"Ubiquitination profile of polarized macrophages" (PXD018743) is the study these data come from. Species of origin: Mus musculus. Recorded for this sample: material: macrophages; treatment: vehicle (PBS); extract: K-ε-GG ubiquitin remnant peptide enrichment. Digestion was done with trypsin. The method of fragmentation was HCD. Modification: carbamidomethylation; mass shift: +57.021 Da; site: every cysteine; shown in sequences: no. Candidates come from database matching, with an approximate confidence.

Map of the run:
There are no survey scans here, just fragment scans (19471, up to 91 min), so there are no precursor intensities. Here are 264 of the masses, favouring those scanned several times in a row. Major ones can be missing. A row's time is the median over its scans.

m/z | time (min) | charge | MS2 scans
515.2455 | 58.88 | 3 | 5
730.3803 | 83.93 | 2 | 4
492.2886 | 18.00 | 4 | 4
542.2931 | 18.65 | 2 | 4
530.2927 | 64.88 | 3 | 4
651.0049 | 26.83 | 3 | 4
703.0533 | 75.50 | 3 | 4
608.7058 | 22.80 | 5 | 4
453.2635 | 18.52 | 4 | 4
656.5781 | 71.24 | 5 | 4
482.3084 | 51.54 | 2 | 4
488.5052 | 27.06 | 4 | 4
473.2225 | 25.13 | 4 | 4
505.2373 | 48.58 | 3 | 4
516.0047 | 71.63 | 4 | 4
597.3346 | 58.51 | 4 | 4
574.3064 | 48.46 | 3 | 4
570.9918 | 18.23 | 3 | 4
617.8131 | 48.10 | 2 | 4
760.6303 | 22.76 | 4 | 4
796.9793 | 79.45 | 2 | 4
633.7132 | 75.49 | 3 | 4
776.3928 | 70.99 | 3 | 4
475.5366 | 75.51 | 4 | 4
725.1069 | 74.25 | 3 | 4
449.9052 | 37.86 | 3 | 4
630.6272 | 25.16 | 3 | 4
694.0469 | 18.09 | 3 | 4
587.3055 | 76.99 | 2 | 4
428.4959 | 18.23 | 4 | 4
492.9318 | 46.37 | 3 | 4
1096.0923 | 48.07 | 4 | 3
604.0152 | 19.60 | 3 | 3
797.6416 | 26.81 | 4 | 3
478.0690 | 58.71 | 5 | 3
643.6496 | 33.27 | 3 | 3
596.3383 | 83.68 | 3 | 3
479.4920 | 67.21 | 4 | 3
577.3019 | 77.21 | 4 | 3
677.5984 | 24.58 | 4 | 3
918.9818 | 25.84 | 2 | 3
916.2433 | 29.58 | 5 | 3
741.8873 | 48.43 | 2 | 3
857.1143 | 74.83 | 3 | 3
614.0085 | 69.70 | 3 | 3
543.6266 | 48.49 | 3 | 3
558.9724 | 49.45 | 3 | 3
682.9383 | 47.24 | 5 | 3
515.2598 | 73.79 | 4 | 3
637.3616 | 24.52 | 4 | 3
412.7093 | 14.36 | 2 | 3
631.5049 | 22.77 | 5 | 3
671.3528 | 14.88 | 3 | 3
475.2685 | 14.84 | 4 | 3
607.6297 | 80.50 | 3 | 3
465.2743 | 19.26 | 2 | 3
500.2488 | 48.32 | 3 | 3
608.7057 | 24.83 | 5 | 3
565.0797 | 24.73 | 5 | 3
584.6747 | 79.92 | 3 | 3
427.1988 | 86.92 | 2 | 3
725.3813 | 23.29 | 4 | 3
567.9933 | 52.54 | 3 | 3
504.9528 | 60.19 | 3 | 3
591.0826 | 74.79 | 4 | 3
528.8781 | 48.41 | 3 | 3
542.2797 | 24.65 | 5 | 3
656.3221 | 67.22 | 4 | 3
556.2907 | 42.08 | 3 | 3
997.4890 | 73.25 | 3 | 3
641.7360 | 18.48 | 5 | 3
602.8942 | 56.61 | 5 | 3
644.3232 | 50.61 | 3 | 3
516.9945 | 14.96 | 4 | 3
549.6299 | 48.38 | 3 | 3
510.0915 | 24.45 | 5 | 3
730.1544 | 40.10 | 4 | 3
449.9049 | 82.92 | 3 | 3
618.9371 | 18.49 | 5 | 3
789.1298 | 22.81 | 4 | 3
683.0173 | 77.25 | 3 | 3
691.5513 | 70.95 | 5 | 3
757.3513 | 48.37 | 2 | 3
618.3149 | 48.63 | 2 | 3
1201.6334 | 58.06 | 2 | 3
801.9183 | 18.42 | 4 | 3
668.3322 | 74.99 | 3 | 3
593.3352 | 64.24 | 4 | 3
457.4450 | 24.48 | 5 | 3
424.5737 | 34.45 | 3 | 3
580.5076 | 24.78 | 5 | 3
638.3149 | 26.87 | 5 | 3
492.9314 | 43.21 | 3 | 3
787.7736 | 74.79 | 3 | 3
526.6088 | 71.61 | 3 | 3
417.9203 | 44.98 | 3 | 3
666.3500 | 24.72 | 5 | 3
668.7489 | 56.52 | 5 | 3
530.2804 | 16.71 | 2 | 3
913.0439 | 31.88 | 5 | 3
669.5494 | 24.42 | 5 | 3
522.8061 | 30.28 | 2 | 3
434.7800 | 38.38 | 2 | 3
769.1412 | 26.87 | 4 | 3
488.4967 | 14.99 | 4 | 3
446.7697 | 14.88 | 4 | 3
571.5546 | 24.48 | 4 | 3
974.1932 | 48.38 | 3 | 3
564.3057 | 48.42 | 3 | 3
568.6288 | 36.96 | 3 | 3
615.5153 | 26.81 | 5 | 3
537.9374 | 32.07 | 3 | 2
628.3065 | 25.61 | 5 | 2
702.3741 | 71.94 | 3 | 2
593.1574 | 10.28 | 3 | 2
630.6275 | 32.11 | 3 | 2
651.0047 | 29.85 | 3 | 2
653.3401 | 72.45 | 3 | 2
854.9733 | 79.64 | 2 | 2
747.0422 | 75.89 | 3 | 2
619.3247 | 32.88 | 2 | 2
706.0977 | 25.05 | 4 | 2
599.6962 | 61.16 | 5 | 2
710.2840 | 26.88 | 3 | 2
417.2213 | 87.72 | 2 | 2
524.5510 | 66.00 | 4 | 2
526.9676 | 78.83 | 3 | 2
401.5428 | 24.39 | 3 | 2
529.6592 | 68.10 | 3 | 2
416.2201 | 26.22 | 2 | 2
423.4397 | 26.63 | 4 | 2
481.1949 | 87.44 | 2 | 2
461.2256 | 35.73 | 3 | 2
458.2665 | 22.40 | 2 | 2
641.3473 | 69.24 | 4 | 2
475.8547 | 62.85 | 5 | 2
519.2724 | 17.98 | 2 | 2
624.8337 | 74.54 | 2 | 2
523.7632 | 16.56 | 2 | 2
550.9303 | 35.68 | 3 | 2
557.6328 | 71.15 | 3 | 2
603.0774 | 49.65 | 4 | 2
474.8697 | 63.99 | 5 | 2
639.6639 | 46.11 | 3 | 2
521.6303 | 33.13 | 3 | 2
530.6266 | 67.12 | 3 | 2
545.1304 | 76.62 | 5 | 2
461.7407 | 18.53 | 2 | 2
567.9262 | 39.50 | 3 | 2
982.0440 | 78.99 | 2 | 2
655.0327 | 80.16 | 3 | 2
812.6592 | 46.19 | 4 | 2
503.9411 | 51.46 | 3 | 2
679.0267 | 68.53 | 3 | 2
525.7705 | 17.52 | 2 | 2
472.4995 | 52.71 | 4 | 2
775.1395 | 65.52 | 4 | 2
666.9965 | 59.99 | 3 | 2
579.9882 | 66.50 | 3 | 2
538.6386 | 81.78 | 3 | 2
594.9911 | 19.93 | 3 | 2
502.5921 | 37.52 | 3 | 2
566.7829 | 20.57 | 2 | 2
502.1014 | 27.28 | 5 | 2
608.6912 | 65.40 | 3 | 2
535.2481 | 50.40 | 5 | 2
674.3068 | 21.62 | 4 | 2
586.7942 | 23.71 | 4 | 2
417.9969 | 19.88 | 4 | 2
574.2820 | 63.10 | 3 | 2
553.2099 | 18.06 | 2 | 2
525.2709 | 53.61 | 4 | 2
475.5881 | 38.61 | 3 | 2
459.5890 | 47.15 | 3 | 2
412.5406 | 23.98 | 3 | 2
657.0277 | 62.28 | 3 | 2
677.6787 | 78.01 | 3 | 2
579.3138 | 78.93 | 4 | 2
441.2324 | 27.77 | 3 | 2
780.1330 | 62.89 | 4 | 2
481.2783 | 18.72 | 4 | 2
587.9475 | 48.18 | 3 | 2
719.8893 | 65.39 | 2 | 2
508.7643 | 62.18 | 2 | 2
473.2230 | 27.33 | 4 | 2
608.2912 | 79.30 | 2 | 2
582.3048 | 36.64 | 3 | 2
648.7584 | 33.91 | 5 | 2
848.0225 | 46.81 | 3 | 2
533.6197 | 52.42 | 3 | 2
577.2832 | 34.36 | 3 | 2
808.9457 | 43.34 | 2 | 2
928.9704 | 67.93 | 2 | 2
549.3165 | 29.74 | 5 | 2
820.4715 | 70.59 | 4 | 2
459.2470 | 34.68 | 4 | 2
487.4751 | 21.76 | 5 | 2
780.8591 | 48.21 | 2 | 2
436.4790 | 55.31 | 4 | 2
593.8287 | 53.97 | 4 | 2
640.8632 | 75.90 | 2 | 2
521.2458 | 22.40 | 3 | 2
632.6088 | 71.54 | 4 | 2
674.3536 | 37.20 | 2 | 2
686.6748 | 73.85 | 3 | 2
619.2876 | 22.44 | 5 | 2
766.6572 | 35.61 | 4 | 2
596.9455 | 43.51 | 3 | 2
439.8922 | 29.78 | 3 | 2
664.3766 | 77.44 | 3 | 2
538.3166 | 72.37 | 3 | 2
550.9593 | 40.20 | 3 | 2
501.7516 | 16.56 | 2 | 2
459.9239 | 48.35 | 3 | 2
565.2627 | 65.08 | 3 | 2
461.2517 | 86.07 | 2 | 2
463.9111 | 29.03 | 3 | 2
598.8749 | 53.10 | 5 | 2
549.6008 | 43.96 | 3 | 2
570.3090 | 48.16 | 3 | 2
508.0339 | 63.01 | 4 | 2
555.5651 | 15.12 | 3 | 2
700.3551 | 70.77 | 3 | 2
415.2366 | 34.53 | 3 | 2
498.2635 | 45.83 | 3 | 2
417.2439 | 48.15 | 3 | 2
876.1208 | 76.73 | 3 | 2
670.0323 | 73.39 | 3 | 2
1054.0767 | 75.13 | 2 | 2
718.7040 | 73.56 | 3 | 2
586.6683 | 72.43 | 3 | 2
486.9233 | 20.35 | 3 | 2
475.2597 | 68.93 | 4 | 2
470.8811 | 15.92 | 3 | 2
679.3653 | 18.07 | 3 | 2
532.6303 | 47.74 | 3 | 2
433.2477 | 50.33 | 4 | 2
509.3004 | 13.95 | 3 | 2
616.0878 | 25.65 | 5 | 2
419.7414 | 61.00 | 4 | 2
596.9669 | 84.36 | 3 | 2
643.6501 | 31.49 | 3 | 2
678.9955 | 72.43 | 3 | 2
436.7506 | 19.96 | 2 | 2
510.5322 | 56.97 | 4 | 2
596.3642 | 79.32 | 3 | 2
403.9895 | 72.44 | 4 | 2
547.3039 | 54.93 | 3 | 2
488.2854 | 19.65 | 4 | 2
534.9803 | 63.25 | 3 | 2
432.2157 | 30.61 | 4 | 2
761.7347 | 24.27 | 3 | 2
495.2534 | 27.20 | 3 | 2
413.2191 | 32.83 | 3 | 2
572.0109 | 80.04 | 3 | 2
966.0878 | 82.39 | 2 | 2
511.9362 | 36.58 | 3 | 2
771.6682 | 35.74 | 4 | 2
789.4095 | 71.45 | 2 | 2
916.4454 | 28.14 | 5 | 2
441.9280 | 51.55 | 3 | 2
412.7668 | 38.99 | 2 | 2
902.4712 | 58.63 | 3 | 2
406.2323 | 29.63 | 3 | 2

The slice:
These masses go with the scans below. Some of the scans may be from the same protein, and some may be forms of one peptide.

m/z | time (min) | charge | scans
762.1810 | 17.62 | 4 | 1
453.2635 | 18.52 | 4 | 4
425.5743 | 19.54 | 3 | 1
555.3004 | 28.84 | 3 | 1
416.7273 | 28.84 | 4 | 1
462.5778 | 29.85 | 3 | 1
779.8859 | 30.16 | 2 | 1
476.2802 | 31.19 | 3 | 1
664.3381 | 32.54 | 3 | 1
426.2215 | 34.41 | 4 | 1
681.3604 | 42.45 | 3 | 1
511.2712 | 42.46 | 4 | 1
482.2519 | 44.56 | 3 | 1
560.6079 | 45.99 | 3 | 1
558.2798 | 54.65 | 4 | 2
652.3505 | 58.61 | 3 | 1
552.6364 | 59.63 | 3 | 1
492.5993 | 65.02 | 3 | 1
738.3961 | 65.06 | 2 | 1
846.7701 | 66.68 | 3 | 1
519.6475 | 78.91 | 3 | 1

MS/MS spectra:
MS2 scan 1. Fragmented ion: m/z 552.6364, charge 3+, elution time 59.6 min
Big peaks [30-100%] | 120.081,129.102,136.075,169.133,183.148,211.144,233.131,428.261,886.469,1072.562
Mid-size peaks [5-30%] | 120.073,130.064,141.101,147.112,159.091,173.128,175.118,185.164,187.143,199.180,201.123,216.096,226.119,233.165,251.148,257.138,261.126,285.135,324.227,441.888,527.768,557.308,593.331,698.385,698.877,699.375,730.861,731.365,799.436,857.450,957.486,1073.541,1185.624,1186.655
Call: M[Oxidation]LPLIWSK[GG]EPGVR
Reliability: confident, 99%
From: Condensin complex subunit 1 (Ncapd2, Q8K2Z4)
Labelled peaks: 233.131 (a2); 428.261 (y4); 211.144 (LP internal); 1072.562 (y8); 886.469 (y7); 183.148 (LP-CO internal); 557.308 (y5); 175.118 (y1); 698.385 (y11++); 159.091 (immonium W); 324.227 (LPL internal); 799.436 (y6); 261.126 (b2); 527.768 (y8-H2O++); 1185.624 (y9); 857.450 (b7); 593.331 (y9++)

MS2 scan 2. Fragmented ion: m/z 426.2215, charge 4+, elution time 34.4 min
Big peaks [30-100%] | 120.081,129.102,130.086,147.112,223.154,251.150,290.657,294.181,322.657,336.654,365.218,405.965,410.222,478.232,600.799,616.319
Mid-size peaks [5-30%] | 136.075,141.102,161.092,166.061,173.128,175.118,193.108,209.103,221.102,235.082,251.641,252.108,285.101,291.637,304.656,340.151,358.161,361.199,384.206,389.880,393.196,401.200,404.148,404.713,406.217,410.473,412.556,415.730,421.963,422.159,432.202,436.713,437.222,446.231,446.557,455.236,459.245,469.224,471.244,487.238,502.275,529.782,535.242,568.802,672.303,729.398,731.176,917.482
Call: HM[Oxidation]HIHISTINHAFK
Reliability: confident, 99%
From: PR domain zinc finger protein 2 (Prdm2, A2A7B5)
Labelled peaks: 129.102 (y1-H2O); 120.081 (immonium F); 147.112 (y1); 600.799 (b10++); 130.086 (y1-NH3); 410.222 (precursor-CH4SO++++); 336.654 (b5++); 478.232 (b8-H2O++); 365.218 (y3); 294.181 (y2); 251.150 (HI internal); 616.319 (y5); 223.154 (HI-CO internal); 535.242 (b4); 251.641 (y4++); 393.196 (b6++); 917.482 (y8); 221.102 (b2-CH4SO); 459.245 (y8++); 502.275 (y4); 285.101 (b2); 410.473 (precursor-CH4SO++++ isotope); 421.963 (precursor-NH3++++); 446.557 (b11+++); 487.238 (b8++); 404.148 (b3-H2O); 209.103 (HA internal); 252.108 (NH internal); 358.161 (b3-CH4SO); 672.303 (b5); 422.159 (b3); 436.713 (b7++); 471.244 (b4-CH4SO); 729.398 (y6); 389.880 (y10+++); 415.730 (y7++)

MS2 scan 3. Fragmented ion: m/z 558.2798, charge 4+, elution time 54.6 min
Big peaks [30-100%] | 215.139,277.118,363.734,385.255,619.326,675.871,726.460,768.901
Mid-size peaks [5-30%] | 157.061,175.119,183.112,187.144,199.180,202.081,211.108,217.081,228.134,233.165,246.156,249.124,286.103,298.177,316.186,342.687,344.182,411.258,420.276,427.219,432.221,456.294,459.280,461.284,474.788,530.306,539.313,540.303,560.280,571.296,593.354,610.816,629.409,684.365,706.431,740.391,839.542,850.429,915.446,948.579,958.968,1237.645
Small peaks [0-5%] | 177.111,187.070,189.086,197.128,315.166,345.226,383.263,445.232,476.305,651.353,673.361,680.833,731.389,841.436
Call: LNSSEYGELCEK[GG]LHAPIR
Reliability: confident, 99%
From: E3 ubiquitin-protein ligase TM129 (Tmem129, Q8K304)
Labelled peaks: 619.326 (y9++); 385.255 (y3); 768.901 (y12++); 675.871 (y10++); 456.294 (y4); 593.354 (y5); 850.429 (y13++); 175.119 (y1); 706.431 (y6); 228.134 (b2); 211.108 (b2-NH3); 740.391 (y11++); 539.313 (y8++); 530.306 (y8-H2O++); 474.788 (y7++); 948.579 (y7); 610.816 (y9-NH3++); 1237.645 (y9); 841.436 (y13-H2O++); 731.389 (y11-H2O++); 315.166 (b3)

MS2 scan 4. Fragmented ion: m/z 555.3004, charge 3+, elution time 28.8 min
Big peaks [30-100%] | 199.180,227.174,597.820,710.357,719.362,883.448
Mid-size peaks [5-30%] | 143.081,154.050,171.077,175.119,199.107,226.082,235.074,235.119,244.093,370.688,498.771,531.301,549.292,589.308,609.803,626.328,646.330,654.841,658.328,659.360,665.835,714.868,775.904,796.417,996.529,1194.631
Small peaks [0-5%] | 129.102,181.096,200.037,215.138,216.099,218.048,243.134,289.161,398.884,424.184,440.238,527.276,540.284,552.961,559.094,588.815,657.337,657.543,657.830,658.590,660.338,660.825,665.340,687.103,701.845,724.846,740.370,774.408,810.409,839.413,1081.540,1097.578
Call: LLENPTISHQK[GG]NR
Reliability: confident, 99%
From: Condensin complex subunit 1 (Ncapd2, Q8K2Z4)
Labelled peaks: 597.820 (y9++); 199.180 (a2); 883.448 (y6); 719.362 (y11++); 227.174 (b2); 710.357 (y11-H2O++); 654.841 (y10++); 796.417 (y5); 996.529 (y7); 775.904 (y12++); 659.360 (y4); 175.119 (y1); 646.330 (y10-NH3++); 589.308 (y9-NH3++); 549.292 (y8++); 498.771 (y7++); 226.082 (EN-H2O internal); 1194.631 (y9); 244.093 (EN internal); 199.107 (PT internal); 531.301 (y3); 215.138 (TI internal); 1097.578 (y8); 181.096 (PT-H2O internal); 243.134 (LE internal); 289.161 (y2); 540.284 (y8-H2O++); 588.815 (y9-H2O++); 216.099 (EN-CO internal)

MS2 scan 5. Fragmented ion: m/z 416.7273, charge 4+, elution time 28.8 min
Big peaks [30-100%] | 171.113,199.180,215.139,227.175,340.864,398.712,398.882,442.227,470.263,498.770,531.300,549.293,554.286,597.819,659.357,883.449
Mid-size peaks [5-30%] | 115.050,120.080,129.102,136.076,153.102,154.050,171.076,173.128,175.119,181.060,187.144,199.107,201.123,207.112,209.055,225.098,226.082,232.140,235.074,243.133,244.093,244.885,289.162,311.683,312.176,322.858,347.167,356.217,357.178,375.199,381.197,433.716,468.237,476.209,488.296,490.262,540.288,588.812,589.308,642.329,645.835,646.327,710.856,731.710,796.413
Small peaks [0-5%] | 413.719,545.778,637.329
The same neutral mass as scan 4, in a different charge state and at about the same time. The peaks in common include scan 4's y2, y3, y4, y5, y6, y7++, y8++ and y9++.
Call: LLENPTISHQK[GG]NR
Reliability: confident, 99%
From: Condensin complex subunit 1 (Ncapd2, Q8K2Z4)
Labelled peaks: 442.227 (y6++); 498.770 (y7++); 199.180 (a2); 398.712 (y5++); 659.357 (y4); 227.175 (b2); 215.139 (TI internal); 549.293 (y8++); 171.113 (PT-CO internal); 883.449 (y6); 398.882 (y9+++); 597.819 (y9++); 531.300 (y3); 470.263 (b4); 243.133 (LE internal); 225.098 (SH internal); 540.288 (y8-H2O++); 175.119 (y1); 226.082 (EN-H2O internal); 796.413 (y5); 589.308 (y9-NH3++); 187.144 (TI-CO internal); 588.812 (y9-H2O++); 244.093 (EN internal); 356.217 (b3); 433.716 (y6-NH3++); 357.178 (LEN internal); 646.327 (y10-NH3++); 289.162 (y2); 490.262 (y7-NH3++); 642.329 (y4-NH3); 199.107 (PT internal); 173.128 (IS-CO internal); 710.856 (y11-NH3++); 645.835 (y10-H2O++); 201.123 (IS internal)

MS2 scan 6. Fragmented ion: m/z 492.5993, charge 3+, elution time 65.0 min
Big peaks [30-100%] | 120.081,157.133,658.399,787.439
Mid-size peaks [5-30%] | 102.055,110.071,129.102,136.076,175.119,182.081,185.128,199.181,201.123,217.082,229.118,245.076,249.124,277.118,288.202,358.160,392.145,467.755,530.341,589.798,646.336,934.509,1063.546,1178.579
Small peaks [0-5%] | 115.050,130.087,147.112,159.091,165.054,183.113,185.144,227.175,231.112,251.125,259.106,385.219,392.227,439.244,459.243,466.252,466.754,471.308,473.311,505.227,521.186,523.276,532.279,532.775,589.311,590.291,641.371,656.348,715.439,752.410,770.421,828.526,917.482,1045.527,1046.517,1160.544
Call: AIIDEFEQK[GG]LR
Reliability: confident, 99%
From: Condensin complex subunit 1 (Ncapd2, Q8K2Z4)
Labelled peaks: 157.133 (a2); 120.081 (immonium F); 787.439 (y5); 658.399 (y4); 185.128 (b2); 934.509 (y6); 229.118 (ID internal); 175.119 (y1); 288.202 (y2); 245.076 (DE internal); 530.341 (y3); 1178.579 (y8); 358.160 (IDE internal); 1063.546 (y7); 201.123 (ID-CO internal); 199.181 (II-CO internal); 589.798 (y8++); 277.118 (EF internal); 467.755 (y6++); 249.124 (EF-CO internal); 392.145 (DEF internal); 102.055 (immonium E); 646.336 (y9++); 217.082 (DE-CO internal); 523.276 (y7-H2O++); 641.371 (y4-NH3); 505.227 (IDEF internal); 385.219 (y5-H2O++); 227.175 (II internal); 770.421 (y5-NH3); 521.186 (DEFE internal); 917.482 (y6-NH3); 1046.517 (y7-NH3); 532.279 (y7++); 459.243 (y6-NH3++); 259.106 (EF-H2O internal)

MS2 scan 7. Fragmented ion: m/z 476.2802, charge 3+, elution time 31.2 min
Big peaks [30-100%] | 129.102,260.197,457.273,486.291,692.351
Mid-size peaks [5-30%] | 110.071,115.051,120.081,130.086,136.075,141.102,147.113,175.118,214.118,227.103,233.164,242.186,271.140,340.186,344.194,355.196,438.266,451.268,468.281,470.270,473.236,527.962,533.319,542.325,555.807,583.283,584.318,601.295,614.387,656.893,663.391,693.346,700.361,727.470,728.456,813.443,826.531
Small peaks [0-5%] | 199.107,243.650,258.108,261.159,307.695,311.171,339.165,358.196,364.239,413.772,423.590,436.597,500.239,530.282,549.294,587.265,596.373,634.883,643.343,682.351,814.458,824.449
Call: TK[GG]EGAVLKPELK
Reliability: confident, 99%
From: Proteasome adapter and scaffold protein ECM29 (Ecpas, Q6PDI5)
Labelled peaks: 129.102 (y1-H2O); 486.291 (y4); 260.197 (y2); 147.113 (y1); 727.470 (y6); 542.325 (y10++); 614.387 (y5); 130.086 (y1-NH3); 700.361 (b6); 227.103 (PE internal); 601.295 (b5); 242.186 (y2-H2O); 340.186 (PEL internal); 813.443 (b7); 470.270 (precursor-H2O+++); 533.319 (y10-H2O++); 344.194 (b2); 663.391 (y11++); 473.236 (b3); 468.281 (y4-H2O); 583.283 (b5-H2O); 355.196 (KPE internal); 584.318 (b10++); 826.531 (y7); 682.351 (b6-H2O); 596.373 (y5-H2O); 364.239 (y6++); 258.108 (EGA internal); 243.650 (y4++); 307.695 (y5++); 413.772 (y7++); 199.107 (PE-CO internal)

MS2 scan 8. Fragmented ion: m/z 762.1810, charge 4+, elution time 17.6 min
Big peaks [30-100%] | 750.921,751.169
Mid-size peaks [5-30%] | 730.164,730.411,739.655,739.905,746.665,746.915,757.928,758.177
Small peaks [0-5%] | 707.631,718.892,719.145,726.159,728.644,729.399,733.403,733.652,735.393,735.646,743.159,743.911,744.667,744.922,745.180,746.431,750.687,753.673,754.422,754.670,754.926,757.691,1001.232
Call: no peptide assigned

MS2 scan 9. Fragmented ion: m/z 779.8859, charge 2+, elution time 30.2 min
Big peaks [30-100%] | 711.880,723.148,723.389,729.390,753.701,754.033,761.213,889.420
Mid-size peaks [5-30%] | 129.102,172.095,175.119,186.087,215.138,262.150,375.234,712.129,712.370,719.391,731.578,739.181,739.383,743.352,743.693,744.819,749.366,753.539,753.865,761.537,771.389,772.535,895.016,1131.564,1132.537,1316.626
Call: EIGQK[GG]CPQELSR
Reliability: confident, 99%
From: Condensin complex subunit 1 (Ncapd2, Q8K2Z4)
Labelled peaks: 729.390 (y6); 889.420 (y7); 215.138 (a2); 1316.626 (y10); 175.119 (y1); 1131.564 (y8); 712.370 (y6-NH3); 375.234 (y3); 262.150 (y2)

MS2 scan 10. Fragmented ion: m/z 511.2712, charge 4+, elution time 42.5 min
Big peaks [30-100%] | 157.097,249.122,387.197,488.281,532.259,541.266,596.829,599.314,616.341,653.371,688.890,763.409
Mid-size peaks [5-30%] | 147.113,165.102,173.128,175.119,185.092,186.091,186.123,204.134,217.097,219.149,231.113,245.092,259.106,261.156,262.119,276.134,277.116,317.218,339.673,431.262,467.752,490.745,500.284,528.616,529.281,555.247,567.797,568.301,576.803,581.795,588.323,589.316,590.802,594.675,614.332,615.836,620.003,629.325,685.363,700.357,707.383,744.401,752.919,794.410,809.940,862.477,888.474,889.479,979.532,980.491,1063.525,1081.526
Call: VK[GG]HEVSGETVVFQGGGLGK
Reliability: confident, 99%
From: Proteasome adapter and scaffold protein ECM29 (Ecpas, Q6PDI5)
Labelled peaks: 488.281 (y6); 541.266 (b9++); 532.259 (b9-H2O++); 763.409 (y8); 599.314 (y7-NH3); 616.341 (y7); 590.802 (b10++); 204.134 (y2); 581.795 (b10-H2O++); 1063.525 (b9-H2O); 707.383 (b5); 1081.526 (b9); 276.134 (FQ internal); 490.745 (b8++); 431.262 (y5); 147.113 (y1); 862.477 (y9); 317.218 (y3); 186.123 (y2-H2O); 794.410 (b6)

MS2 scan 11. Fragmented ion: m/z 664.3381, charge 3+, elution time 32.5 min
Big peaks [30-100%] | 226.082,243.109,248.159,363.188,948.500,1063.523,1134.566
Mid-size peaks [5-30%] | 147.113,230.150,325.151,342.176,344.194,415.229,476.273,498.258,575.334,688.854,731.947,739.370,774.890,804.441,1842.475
Call: NQVTATK[GG]ADGSTQVIDTK
Reliability: confident, 99%
From: Dihydrolipoyl dehydrogenase, mitochondrial (Dld, O08749)
Labelled peaks: 243.109 (b2); 248.159 (y2); 1134.566 (y11); 226.082 (b2-NH3); 1063.523 (y10); 363.188 (y3); 948.500 (y9); 476.273 (y4); 342.176 (b3); 575.334 (y5); 739.370 (y13++); 804.441 (y7); 774.890 (y14++); 415.229 (ATK[GG] internal); 688.854 (y12++); 325.151 (b3-NH3); 147.113 (y1); 230.150 (y2-H2O); 344.194 (TK[GG] internal)

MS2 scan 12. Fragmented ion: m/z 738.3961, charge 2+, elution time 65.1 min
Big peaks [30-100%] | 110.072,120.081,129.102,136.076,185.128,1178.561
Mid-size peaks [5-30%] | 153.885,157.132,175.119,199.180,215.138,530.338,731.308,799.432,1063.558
Same neutral mass as scan 6, at another charge and at about the same time. The peaks in common include scan 6's b2, y1, y3, y7 and y8.
Call: AIIDEFEQK[GG]LR
Reliability: confident, 99%
From: Condensin complex subunit 1 (Ncapd2, Q8K2Z4)
Labelled peaks: 120.081 (immonium F); 1178.561 (y8); 185.128 (b2); 1063.558 (y7); 175.119 (y1); 157.132 (a2); 530.338 (y3)

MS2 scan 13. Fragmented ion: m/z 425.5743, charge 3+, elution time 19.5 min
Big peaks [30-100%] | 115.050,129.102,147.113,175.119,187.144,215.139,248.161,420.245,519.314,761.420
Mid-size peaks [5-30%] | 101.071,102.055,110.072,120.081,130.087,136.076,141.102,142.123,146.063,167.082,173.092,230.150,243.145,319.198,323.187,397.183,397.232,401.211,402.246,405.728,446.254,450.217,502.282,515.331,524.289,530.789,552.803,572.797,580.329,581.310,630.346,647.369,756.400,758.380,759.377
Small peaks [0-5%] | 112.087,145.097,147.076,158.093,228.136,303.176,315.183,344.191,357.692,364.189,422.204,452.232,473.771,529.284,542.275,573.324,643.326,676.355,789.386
Call: ITGK[GG]NQVTATK
Reliability: confident, 99%
From: Dihydrolipoyl dehydrogenase, mitochondrial (Dld, O08749)
Labelled peaks: 420.245 (y4); 129.102 (y1-H2O); 248.161 (y2); 187.144 (a2); 147.113 (y1); 519.314 (y5); 215.139 (b2); 761.420 (y7); 319.198 (y3); 581.310 (y10++); 101.071 (immonium Q); 530.789 (y9++); 130.087 (y1-NH3); 173.092 (TA internal); 502.282 (y8++); 230.150 (y2-H2O); 572.797 (y10-NH3++); 630.346 (y6-NH3); 647.369 (y6); 756.400 (b6); 315.183 (y6-H2O++); 145.097 (TA-CO internal); 228.136 (QV internal)

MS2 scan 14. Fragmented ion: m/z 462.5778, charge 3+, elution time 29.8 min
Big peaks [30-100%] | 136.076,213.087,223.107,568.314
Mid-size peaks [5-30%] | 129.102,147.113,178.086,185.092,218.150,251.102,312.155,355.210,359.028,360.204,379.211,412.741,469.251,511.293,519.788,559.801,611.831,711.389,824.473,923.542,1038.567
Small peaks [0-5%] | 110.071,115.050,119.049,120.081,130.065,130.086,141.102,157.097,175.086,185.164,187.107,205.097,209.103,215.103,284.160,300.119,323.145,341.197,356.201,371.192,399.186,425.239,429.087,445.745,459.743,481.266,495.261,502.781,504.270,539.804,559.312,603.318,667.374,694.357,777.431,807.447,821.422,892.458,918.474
Call: YSPDVLK[GG]NHAK
Reliability: confident, 99%
From: Proteasome adapter and scaffold protein ECM29 (Ecpas, Q6PDI5)
Labelled peaks: 136.076 (immonium Y); 223.107 (a2); 568.314 (y9++); 213.087 (PD internal); 379.211 (y9+++); 251.102 (b2); 711.389 (y5); 312.155 (PDV internal); 824.473 (y6); 519.788 (y8++); 611.831 (y10++); 185.092 (SP internal); 218.150 (y2); 469.251 (y4); 1038.567 (y8); 129.102 (y1-H2O); 147.113 (y1); 923.542 (y7); 559.801 (y9-NH3++); 355.210 (y3); 412.741 (y6++); 300.119 (SPD internal); 187.107 (DV-CO internal); 130.086 (y1-NH3); 110.071 (immonium H); 399.186 (SPDV internal); 157.097 (SP-CO internal); 559.312 (y9-H2O++); 425.239 (PDVL internal); 694.357 (y5-NH3); 807.447 (y6-NH3); 209.103 (HA internal); 603.318 (y10-NH3++); 215.103 (DV internal); 323.145 (NHA internal); 667.374 (PDVLK[GG] internal); 356.201 (y5++)

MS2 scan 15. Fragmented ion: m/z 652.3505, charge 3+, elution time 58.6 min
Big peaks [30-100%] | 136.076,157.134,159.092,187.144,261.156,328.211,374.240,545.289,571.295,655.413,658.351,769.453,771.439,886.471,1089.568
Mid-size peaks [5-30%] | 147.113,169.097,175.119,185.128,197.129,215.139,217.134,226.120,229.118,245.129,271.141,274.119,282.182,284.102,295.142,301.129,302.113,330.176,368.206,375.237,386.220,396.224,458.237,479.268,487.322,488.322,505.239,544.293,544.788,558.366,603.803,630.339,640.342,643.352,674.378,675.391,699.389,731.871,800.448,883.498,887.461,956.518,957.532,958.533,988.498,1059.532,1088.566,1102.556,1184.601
Call: SK[GG]QSLIDWNNPAIINK
Reliability: confident, 99%
From: Proteasome adapter and scaffold protein ECM29 (Ecpas, Q6PDI5)
Labelled peaks: 655.413 (y6); 159.092 (immonium W); 771.439 (b6); 157.134 (AI-CO internal); 261.156 (y2); 374.240 (y3); 886.471 (b7); 658.351 (b5); 769.453 (y7); 328.211 (y6++); 386.220 (b6++); 883.498 (y8); 185.128 (AI internal); 330.176 (b2); 1184.601 (y10); 147.113 (y1); 458.237 (b3); 487.322 (y4); 282.182 (PAI internal); 274.119 (DW-CO internal); 169.097 (PA internal); 640.342 (b5-H2O); 301.129 (WN internal); 302.113 (DW internal); 558.366 (y5); 229.118 (ID internal); 396.224 (NPAI internal)

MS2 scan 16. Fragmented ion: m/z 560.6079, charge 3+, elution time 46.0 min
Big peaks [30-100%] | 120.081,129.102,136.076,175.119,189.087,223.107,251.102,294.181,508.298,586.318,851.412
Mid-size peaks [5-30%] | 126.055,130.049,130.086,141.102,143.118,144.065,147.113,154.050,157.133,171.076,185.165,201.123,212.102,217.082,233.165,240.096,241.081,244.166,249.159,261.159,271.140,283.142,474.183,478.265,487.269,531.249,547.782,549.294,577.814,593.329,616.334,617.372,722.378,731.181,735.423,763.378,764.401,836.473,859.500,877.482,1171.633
Call: SEEQLK[GG]EEGIEFK
Reliability: confident, 99%
From: Dihydrolipoyl dehydrogenase, mitochondrial (Dld, O08749)
Labelled peaks: 120.081 (immonium F); 189.087 (a2); 129.102 (y1-H2O); 851.412 (y7); 294.181 (y2); 217.082 (b2); 593.329 (y5); 147.113 (y1); 722.378 (y6); 130.086 (y1-NH3); 474.183 (b4)

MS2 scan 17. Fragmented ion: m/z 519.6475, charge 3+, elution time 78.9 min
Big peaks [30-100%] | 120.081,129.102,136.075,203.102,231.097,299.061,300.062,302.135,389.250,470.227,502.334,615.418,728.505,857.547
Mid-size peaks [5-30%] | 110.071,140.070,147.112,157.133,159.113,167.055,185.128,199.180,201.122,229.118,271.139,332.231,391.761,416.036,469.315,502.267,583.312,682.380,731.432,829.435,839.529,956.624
Call: TEALSVVELLLK[GG]K
Reliability: confident, 99%
From: Proteasome adapter and scaffold protein ECM29 (Ecpas, Q6PDI5)
Labelled peaks: 502.334 (y3); 389.250 (y2); 203.102 (a2); 615.418 (y4); 857.547 (y6); 728.505 (y5); 231.097 (b2); 302.135 (b3); 129.102 (y1-H2O); 956.624 (y7); 229.118 (VE internal); 583.312 (b6-H2O); 147.112 (y1); 157.133 (AL-CO internal); 682.380 (b7-H2O); 469.315 (LLK[GG] internal); 829.435 (b8); 201.122 (LS internal); 839.529 (y6-H2O); 185.128 (AL internal)

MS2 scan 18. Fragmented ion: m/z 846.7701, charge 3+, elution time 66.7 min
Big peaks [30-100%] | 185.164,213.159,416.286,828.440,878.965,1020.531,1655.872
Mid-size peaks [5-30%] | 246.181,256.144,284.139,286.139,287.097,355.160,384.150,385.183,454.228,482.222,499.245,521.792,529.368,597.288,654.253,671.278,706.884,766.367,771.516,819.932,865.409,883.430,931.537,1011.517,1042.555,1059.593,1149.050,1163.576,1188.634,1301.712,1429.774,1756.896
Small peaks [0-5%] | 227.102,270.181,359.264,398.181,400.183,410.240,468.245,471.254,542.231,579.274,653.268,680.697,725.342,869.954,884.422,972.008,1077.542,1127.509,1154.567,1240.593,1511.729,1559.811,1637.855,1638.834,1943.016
Call: VIGDNPWTPEQLEQCK[GG]LGIVK
Reliability: confident, 99%
From: Proteasome adapter and scaffold protein ECM29 (Ecpas, Q6PDI5)
Labelled peaks: 185.164 (a2); 1655.872 (y13); 828.440 (y13++); 1020.531 (y16++); 213.159 (b2); 416.286 (y4); 878.965 (y14++); 284.139 (PW internal); 1188.634 (y9); 1059.593 (y8); 385.183 (PWT internal); 246.181 (y2); 355.160 (PEQ internal); 931.537 (y7); 529.368 (y5); 1301.712 (y10); 1163.576 (y19++); 819.932 (y13-NH3++); 482.222 (b5-NH3); 499.245 (b5); 287.097 (GDN internal); 256.144 (PW-CO internal); 1011.517 (y16-H2O++); 883.430 (b8); 706.884 (y11-NH3++); 865.409 (b8-H2O); 1429.774 (y11); 384.150 (GDNP internal); 521.792 (y8-NH3++); 286.139 (IGD internal); 597.288 (PEQLE internal); 1077.542 (y17++); 400.183 (IGDN internal); 227.102 (PE internal); 270.181 (b3); 725.342 (PEQLEQ internal); 471.254 (a5); 1154.567 (y19-H2O++); 468.245 (PEQL internal); 1638.834 (y13-NH3); 869.954 (y14-H2O++); 579.274 (b6-NH3); 398.181 (NPW internal); 1943.016 (y15); 359.264 (y3); 972.008 (y15++); 1637.855 (y13-H2O)

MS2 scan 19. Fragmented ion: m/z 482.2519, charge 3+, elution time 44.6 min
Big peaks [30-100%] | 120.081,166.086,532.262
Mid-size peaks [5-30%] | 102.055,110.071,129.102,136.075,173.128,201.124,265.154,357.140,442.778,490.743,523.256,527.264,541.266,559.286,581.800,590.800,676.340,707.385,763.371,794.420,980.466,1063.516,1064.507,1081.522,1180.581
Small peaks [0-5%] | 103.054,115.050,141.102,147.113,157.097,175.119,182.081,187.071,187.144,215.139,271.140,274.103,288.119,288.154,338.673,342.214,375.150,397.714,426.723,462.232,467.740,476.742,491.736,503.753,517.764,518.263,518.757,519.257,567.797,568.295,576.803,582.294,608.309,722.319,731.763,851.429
Compared with scan 10, the neutral mass is about 597.32 Da lighter. Recurring here: scan 10's b5, b6, b8++, b9, b9++ and b10++. Shifted by that mass: that scan's y8 to 166.086 (y1 here), y9 to 265.154 (y2 here).
Call: VK[GG]HEVSGETVVF
Reliability: confident, 99%
From: Proteasome adapter and scaffold protein ECM29 (Ecpas, Q6PDI5)
Labelled peaks: 120.081 (immonium F); 166.086 (y1); 532.262 (b9-H2O++); 541.266 (b9++); 173.128 (TV-CO internal); 265.154 (y2); 1063.516 (b9-H2O); 490.743 (b8++); 110.071 (immonium H); 1081.522 (b9); 201.124 (TV internal); 707.385 (b5); 581.800 (b10-H2O++); 102.055 (immonium E); 980.466 (b8); 590.800 (b10++); 794.420 (b6); 1180.581 (b10); 1064.507 (b9-NH3); 274.103 (SGE internal); 608.309 (b4); 342.214 (b2); 187.071 (GE internal); 851.429 (b7); 397.714 (b6++); 288.119 (GET internal); 375.150 (SGET internal); 582.294 (b10-NH3++)

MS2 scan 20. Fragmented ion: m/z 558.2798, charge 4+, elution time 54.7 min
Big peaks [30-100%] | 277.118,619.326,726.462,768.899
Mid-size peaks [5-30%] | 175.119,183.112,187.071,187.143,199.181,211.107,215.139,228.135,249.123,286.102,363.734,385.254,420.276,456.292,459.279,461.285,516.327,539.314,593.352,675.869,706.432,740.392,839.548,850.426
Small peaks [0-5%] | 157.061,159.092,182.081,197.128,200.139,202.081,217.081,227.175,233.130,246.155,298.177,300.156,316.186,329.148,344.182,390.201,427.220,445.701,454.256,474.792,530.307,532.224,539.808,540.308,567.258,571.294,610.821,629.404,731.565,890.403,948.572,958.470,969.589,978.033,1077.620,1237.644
Same precursor as scan 3 and at about the same time. Recurring here: scan 3's y7++, y8++, y9, y9++, y10++, y11++, y12++ and y13++.
Call: LNSSEYGELCEK[GG]LHAPIR
Reliability: confident, 99%
From: E3 ubiquitin-protein ligase TM129 (Tmem129, Q8K304)
Labelled peaks: 619.326 (y9++); 768.899 (y12++); 385.254 (y3); 456.292 (y4); 675.869 (y10++); 593.352 (y5); 850.426 (y13++); 228.135 (b2); 175.119 (y1); 706.432 (y6); 539.314 (y8++); 211.107 (b2-NH3); 740.392 (y11++); 610.821 (y9-NH3++); 200.139 (a2); 530.307 (y8-H2O++); 1077.620 (y8); 1237.644 (y9); 948.572 (y7); 958.470 (y15++); 474.792 (y7++); 300.156 (GEL internal)

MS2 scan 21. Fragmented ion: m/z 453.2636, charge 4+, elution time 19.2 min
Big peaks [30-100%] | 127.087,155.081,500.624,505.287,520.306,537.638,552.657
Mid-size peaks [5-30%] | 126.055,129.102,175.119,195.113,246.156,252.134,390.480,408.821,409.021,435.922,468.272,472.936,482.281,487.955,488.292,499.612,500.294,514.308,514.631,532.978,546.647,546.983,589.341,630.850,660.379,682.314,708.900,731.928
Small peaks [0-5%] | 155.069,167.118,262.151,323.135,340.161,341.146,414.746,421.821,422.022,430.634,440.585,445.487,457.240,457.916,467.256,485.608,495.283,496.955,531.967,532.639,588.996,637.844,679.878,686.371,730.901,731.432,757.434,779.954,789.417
Call: not identified

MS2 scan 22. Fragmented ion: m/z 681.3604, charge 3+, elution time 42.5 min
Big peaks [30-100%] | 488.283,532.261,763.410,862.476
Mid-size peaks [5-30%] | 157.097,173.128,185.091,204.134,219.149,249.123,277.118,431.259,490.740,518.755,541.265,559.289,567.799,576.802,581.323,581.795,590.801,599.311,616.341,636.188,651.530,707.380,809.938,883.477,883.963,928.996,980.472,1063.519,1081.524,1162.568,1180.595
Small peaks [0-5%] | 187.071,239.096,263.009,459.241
Same neutral mass as scan 10, at another charge and at about the same time. Shared peaks include that scan's b9++, b10++, y2, y5, y6, y7, y8 and y9.
Call: VK[GG]HEVSGETVVFQGGGLGK
Reliability: confident, 99%
From: Proteasome adapter and scaffold protein ECM29 (Ecpas, Q6PDI5)
Labelled peaks: 763.410 (y8); 862.476 (y9); 488.283 (y6); 532.261 (b9-H2O++); 1081.524 (b9); 599.311 (y7-NH3); 581.795 (b10-H2O++); 1063.519 (b9-H2O); 541.265 (b9++); 616.341 (y7); 590.801 (b10++); 1180.595 (b10); 490.740 (b8++); 707.380 (b5); 204.134 (y2); 980.472 (b8); 431.259 (y5); 1162.568 (b10-H2O); 187.071 (GE internal)

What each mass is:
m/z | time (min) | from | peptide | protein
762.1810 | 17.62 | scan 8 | unknown | -
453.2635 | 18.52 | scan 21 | unknown | -
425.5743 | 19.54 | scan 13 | ITGK[GG]NQVTATK | Dld
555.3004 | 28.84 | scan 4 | LLENPTISHQK[GG]NR | Ncapd2
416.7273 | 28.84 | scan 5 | LLENPTISHQK[GG]NR | Ncapd2
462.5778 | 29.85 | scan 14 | YSPDVLK[GG]NHAK | Ecpas
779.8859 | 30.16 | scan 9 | EIGQK[GG]CPQELSR | Ncapd2
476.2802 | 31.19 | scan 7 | TK[GG]EGAVLKPELK | Ecpas
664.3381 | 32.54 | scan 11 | NQVTATK[GG]ADGSTQVIDTK | Dld
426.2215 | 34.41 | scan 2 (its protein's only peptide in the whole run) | HM[Oxidation]HIHISTINHAFK | Prdm2 (rests on one peptide)
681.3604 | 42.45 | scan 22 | VK[GG]HEVSGETVVFQGGGLGK | Ecpas
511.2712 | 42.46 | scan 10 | VK[GG]HEVSGETVVFQGGGLGK | Ecpas
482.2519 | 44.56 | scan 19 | VK[GG]HEVSGETVVF | Ecpas
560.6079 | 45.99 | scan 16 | SEEQLK[GG]EEGIEFK | Dld
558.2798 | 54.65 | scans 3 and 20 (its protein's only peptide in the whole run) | LNSSEYGELCEK[GG]LHAPIR | Tmem129 (rests on one peptide)
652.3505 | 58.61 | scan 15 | SK[GG]QSLIDWNNPAIINK | Ecpas
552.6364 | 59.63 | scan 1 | M[Oxidation]LPLIWSK[GG]EPGVR | Ncapd2
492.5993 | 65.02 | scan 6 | AIIDEFEQK[GG]LR | Ncapd2
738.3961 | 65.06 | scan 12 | AIIDEFEQK[GG]LR | Ncapd2
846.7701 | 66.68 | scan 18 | VIGDNPWTPEQLEQCK[GG]LGIVK | Ecpas
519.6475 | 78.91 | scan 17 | TEALSVVELLLK[GG]K | Ecpas

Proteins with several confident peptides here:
- Scans 1, 4, 5, 6, 9 and 12: 4 peptides of Condensin complex subunit 1 (Ncapd2, Q8K2Z4). These scans cover residues 205-217, 281-292, 668-680 and 1270-1280 of its 1392 residues.
- Scans 7, 10, 14, 15, 17, 18, 19 and 22: 7 peptides of Proteasome adapter and scaffold protein ECM29 (Ecpas, Q6PDI5). These scans cover residues 224-244, 281-296, 309-320, 1033-1051, 1464-1474 and 1780-1792 of its 1840 residues.
- Scans 11, 13 and 16: 3 peptides of Dihydrolipoyl dehydrogenase, mitochondrial (Dld, O08749). These scans cover residues 156-177 and 405-417 of its 509 residues.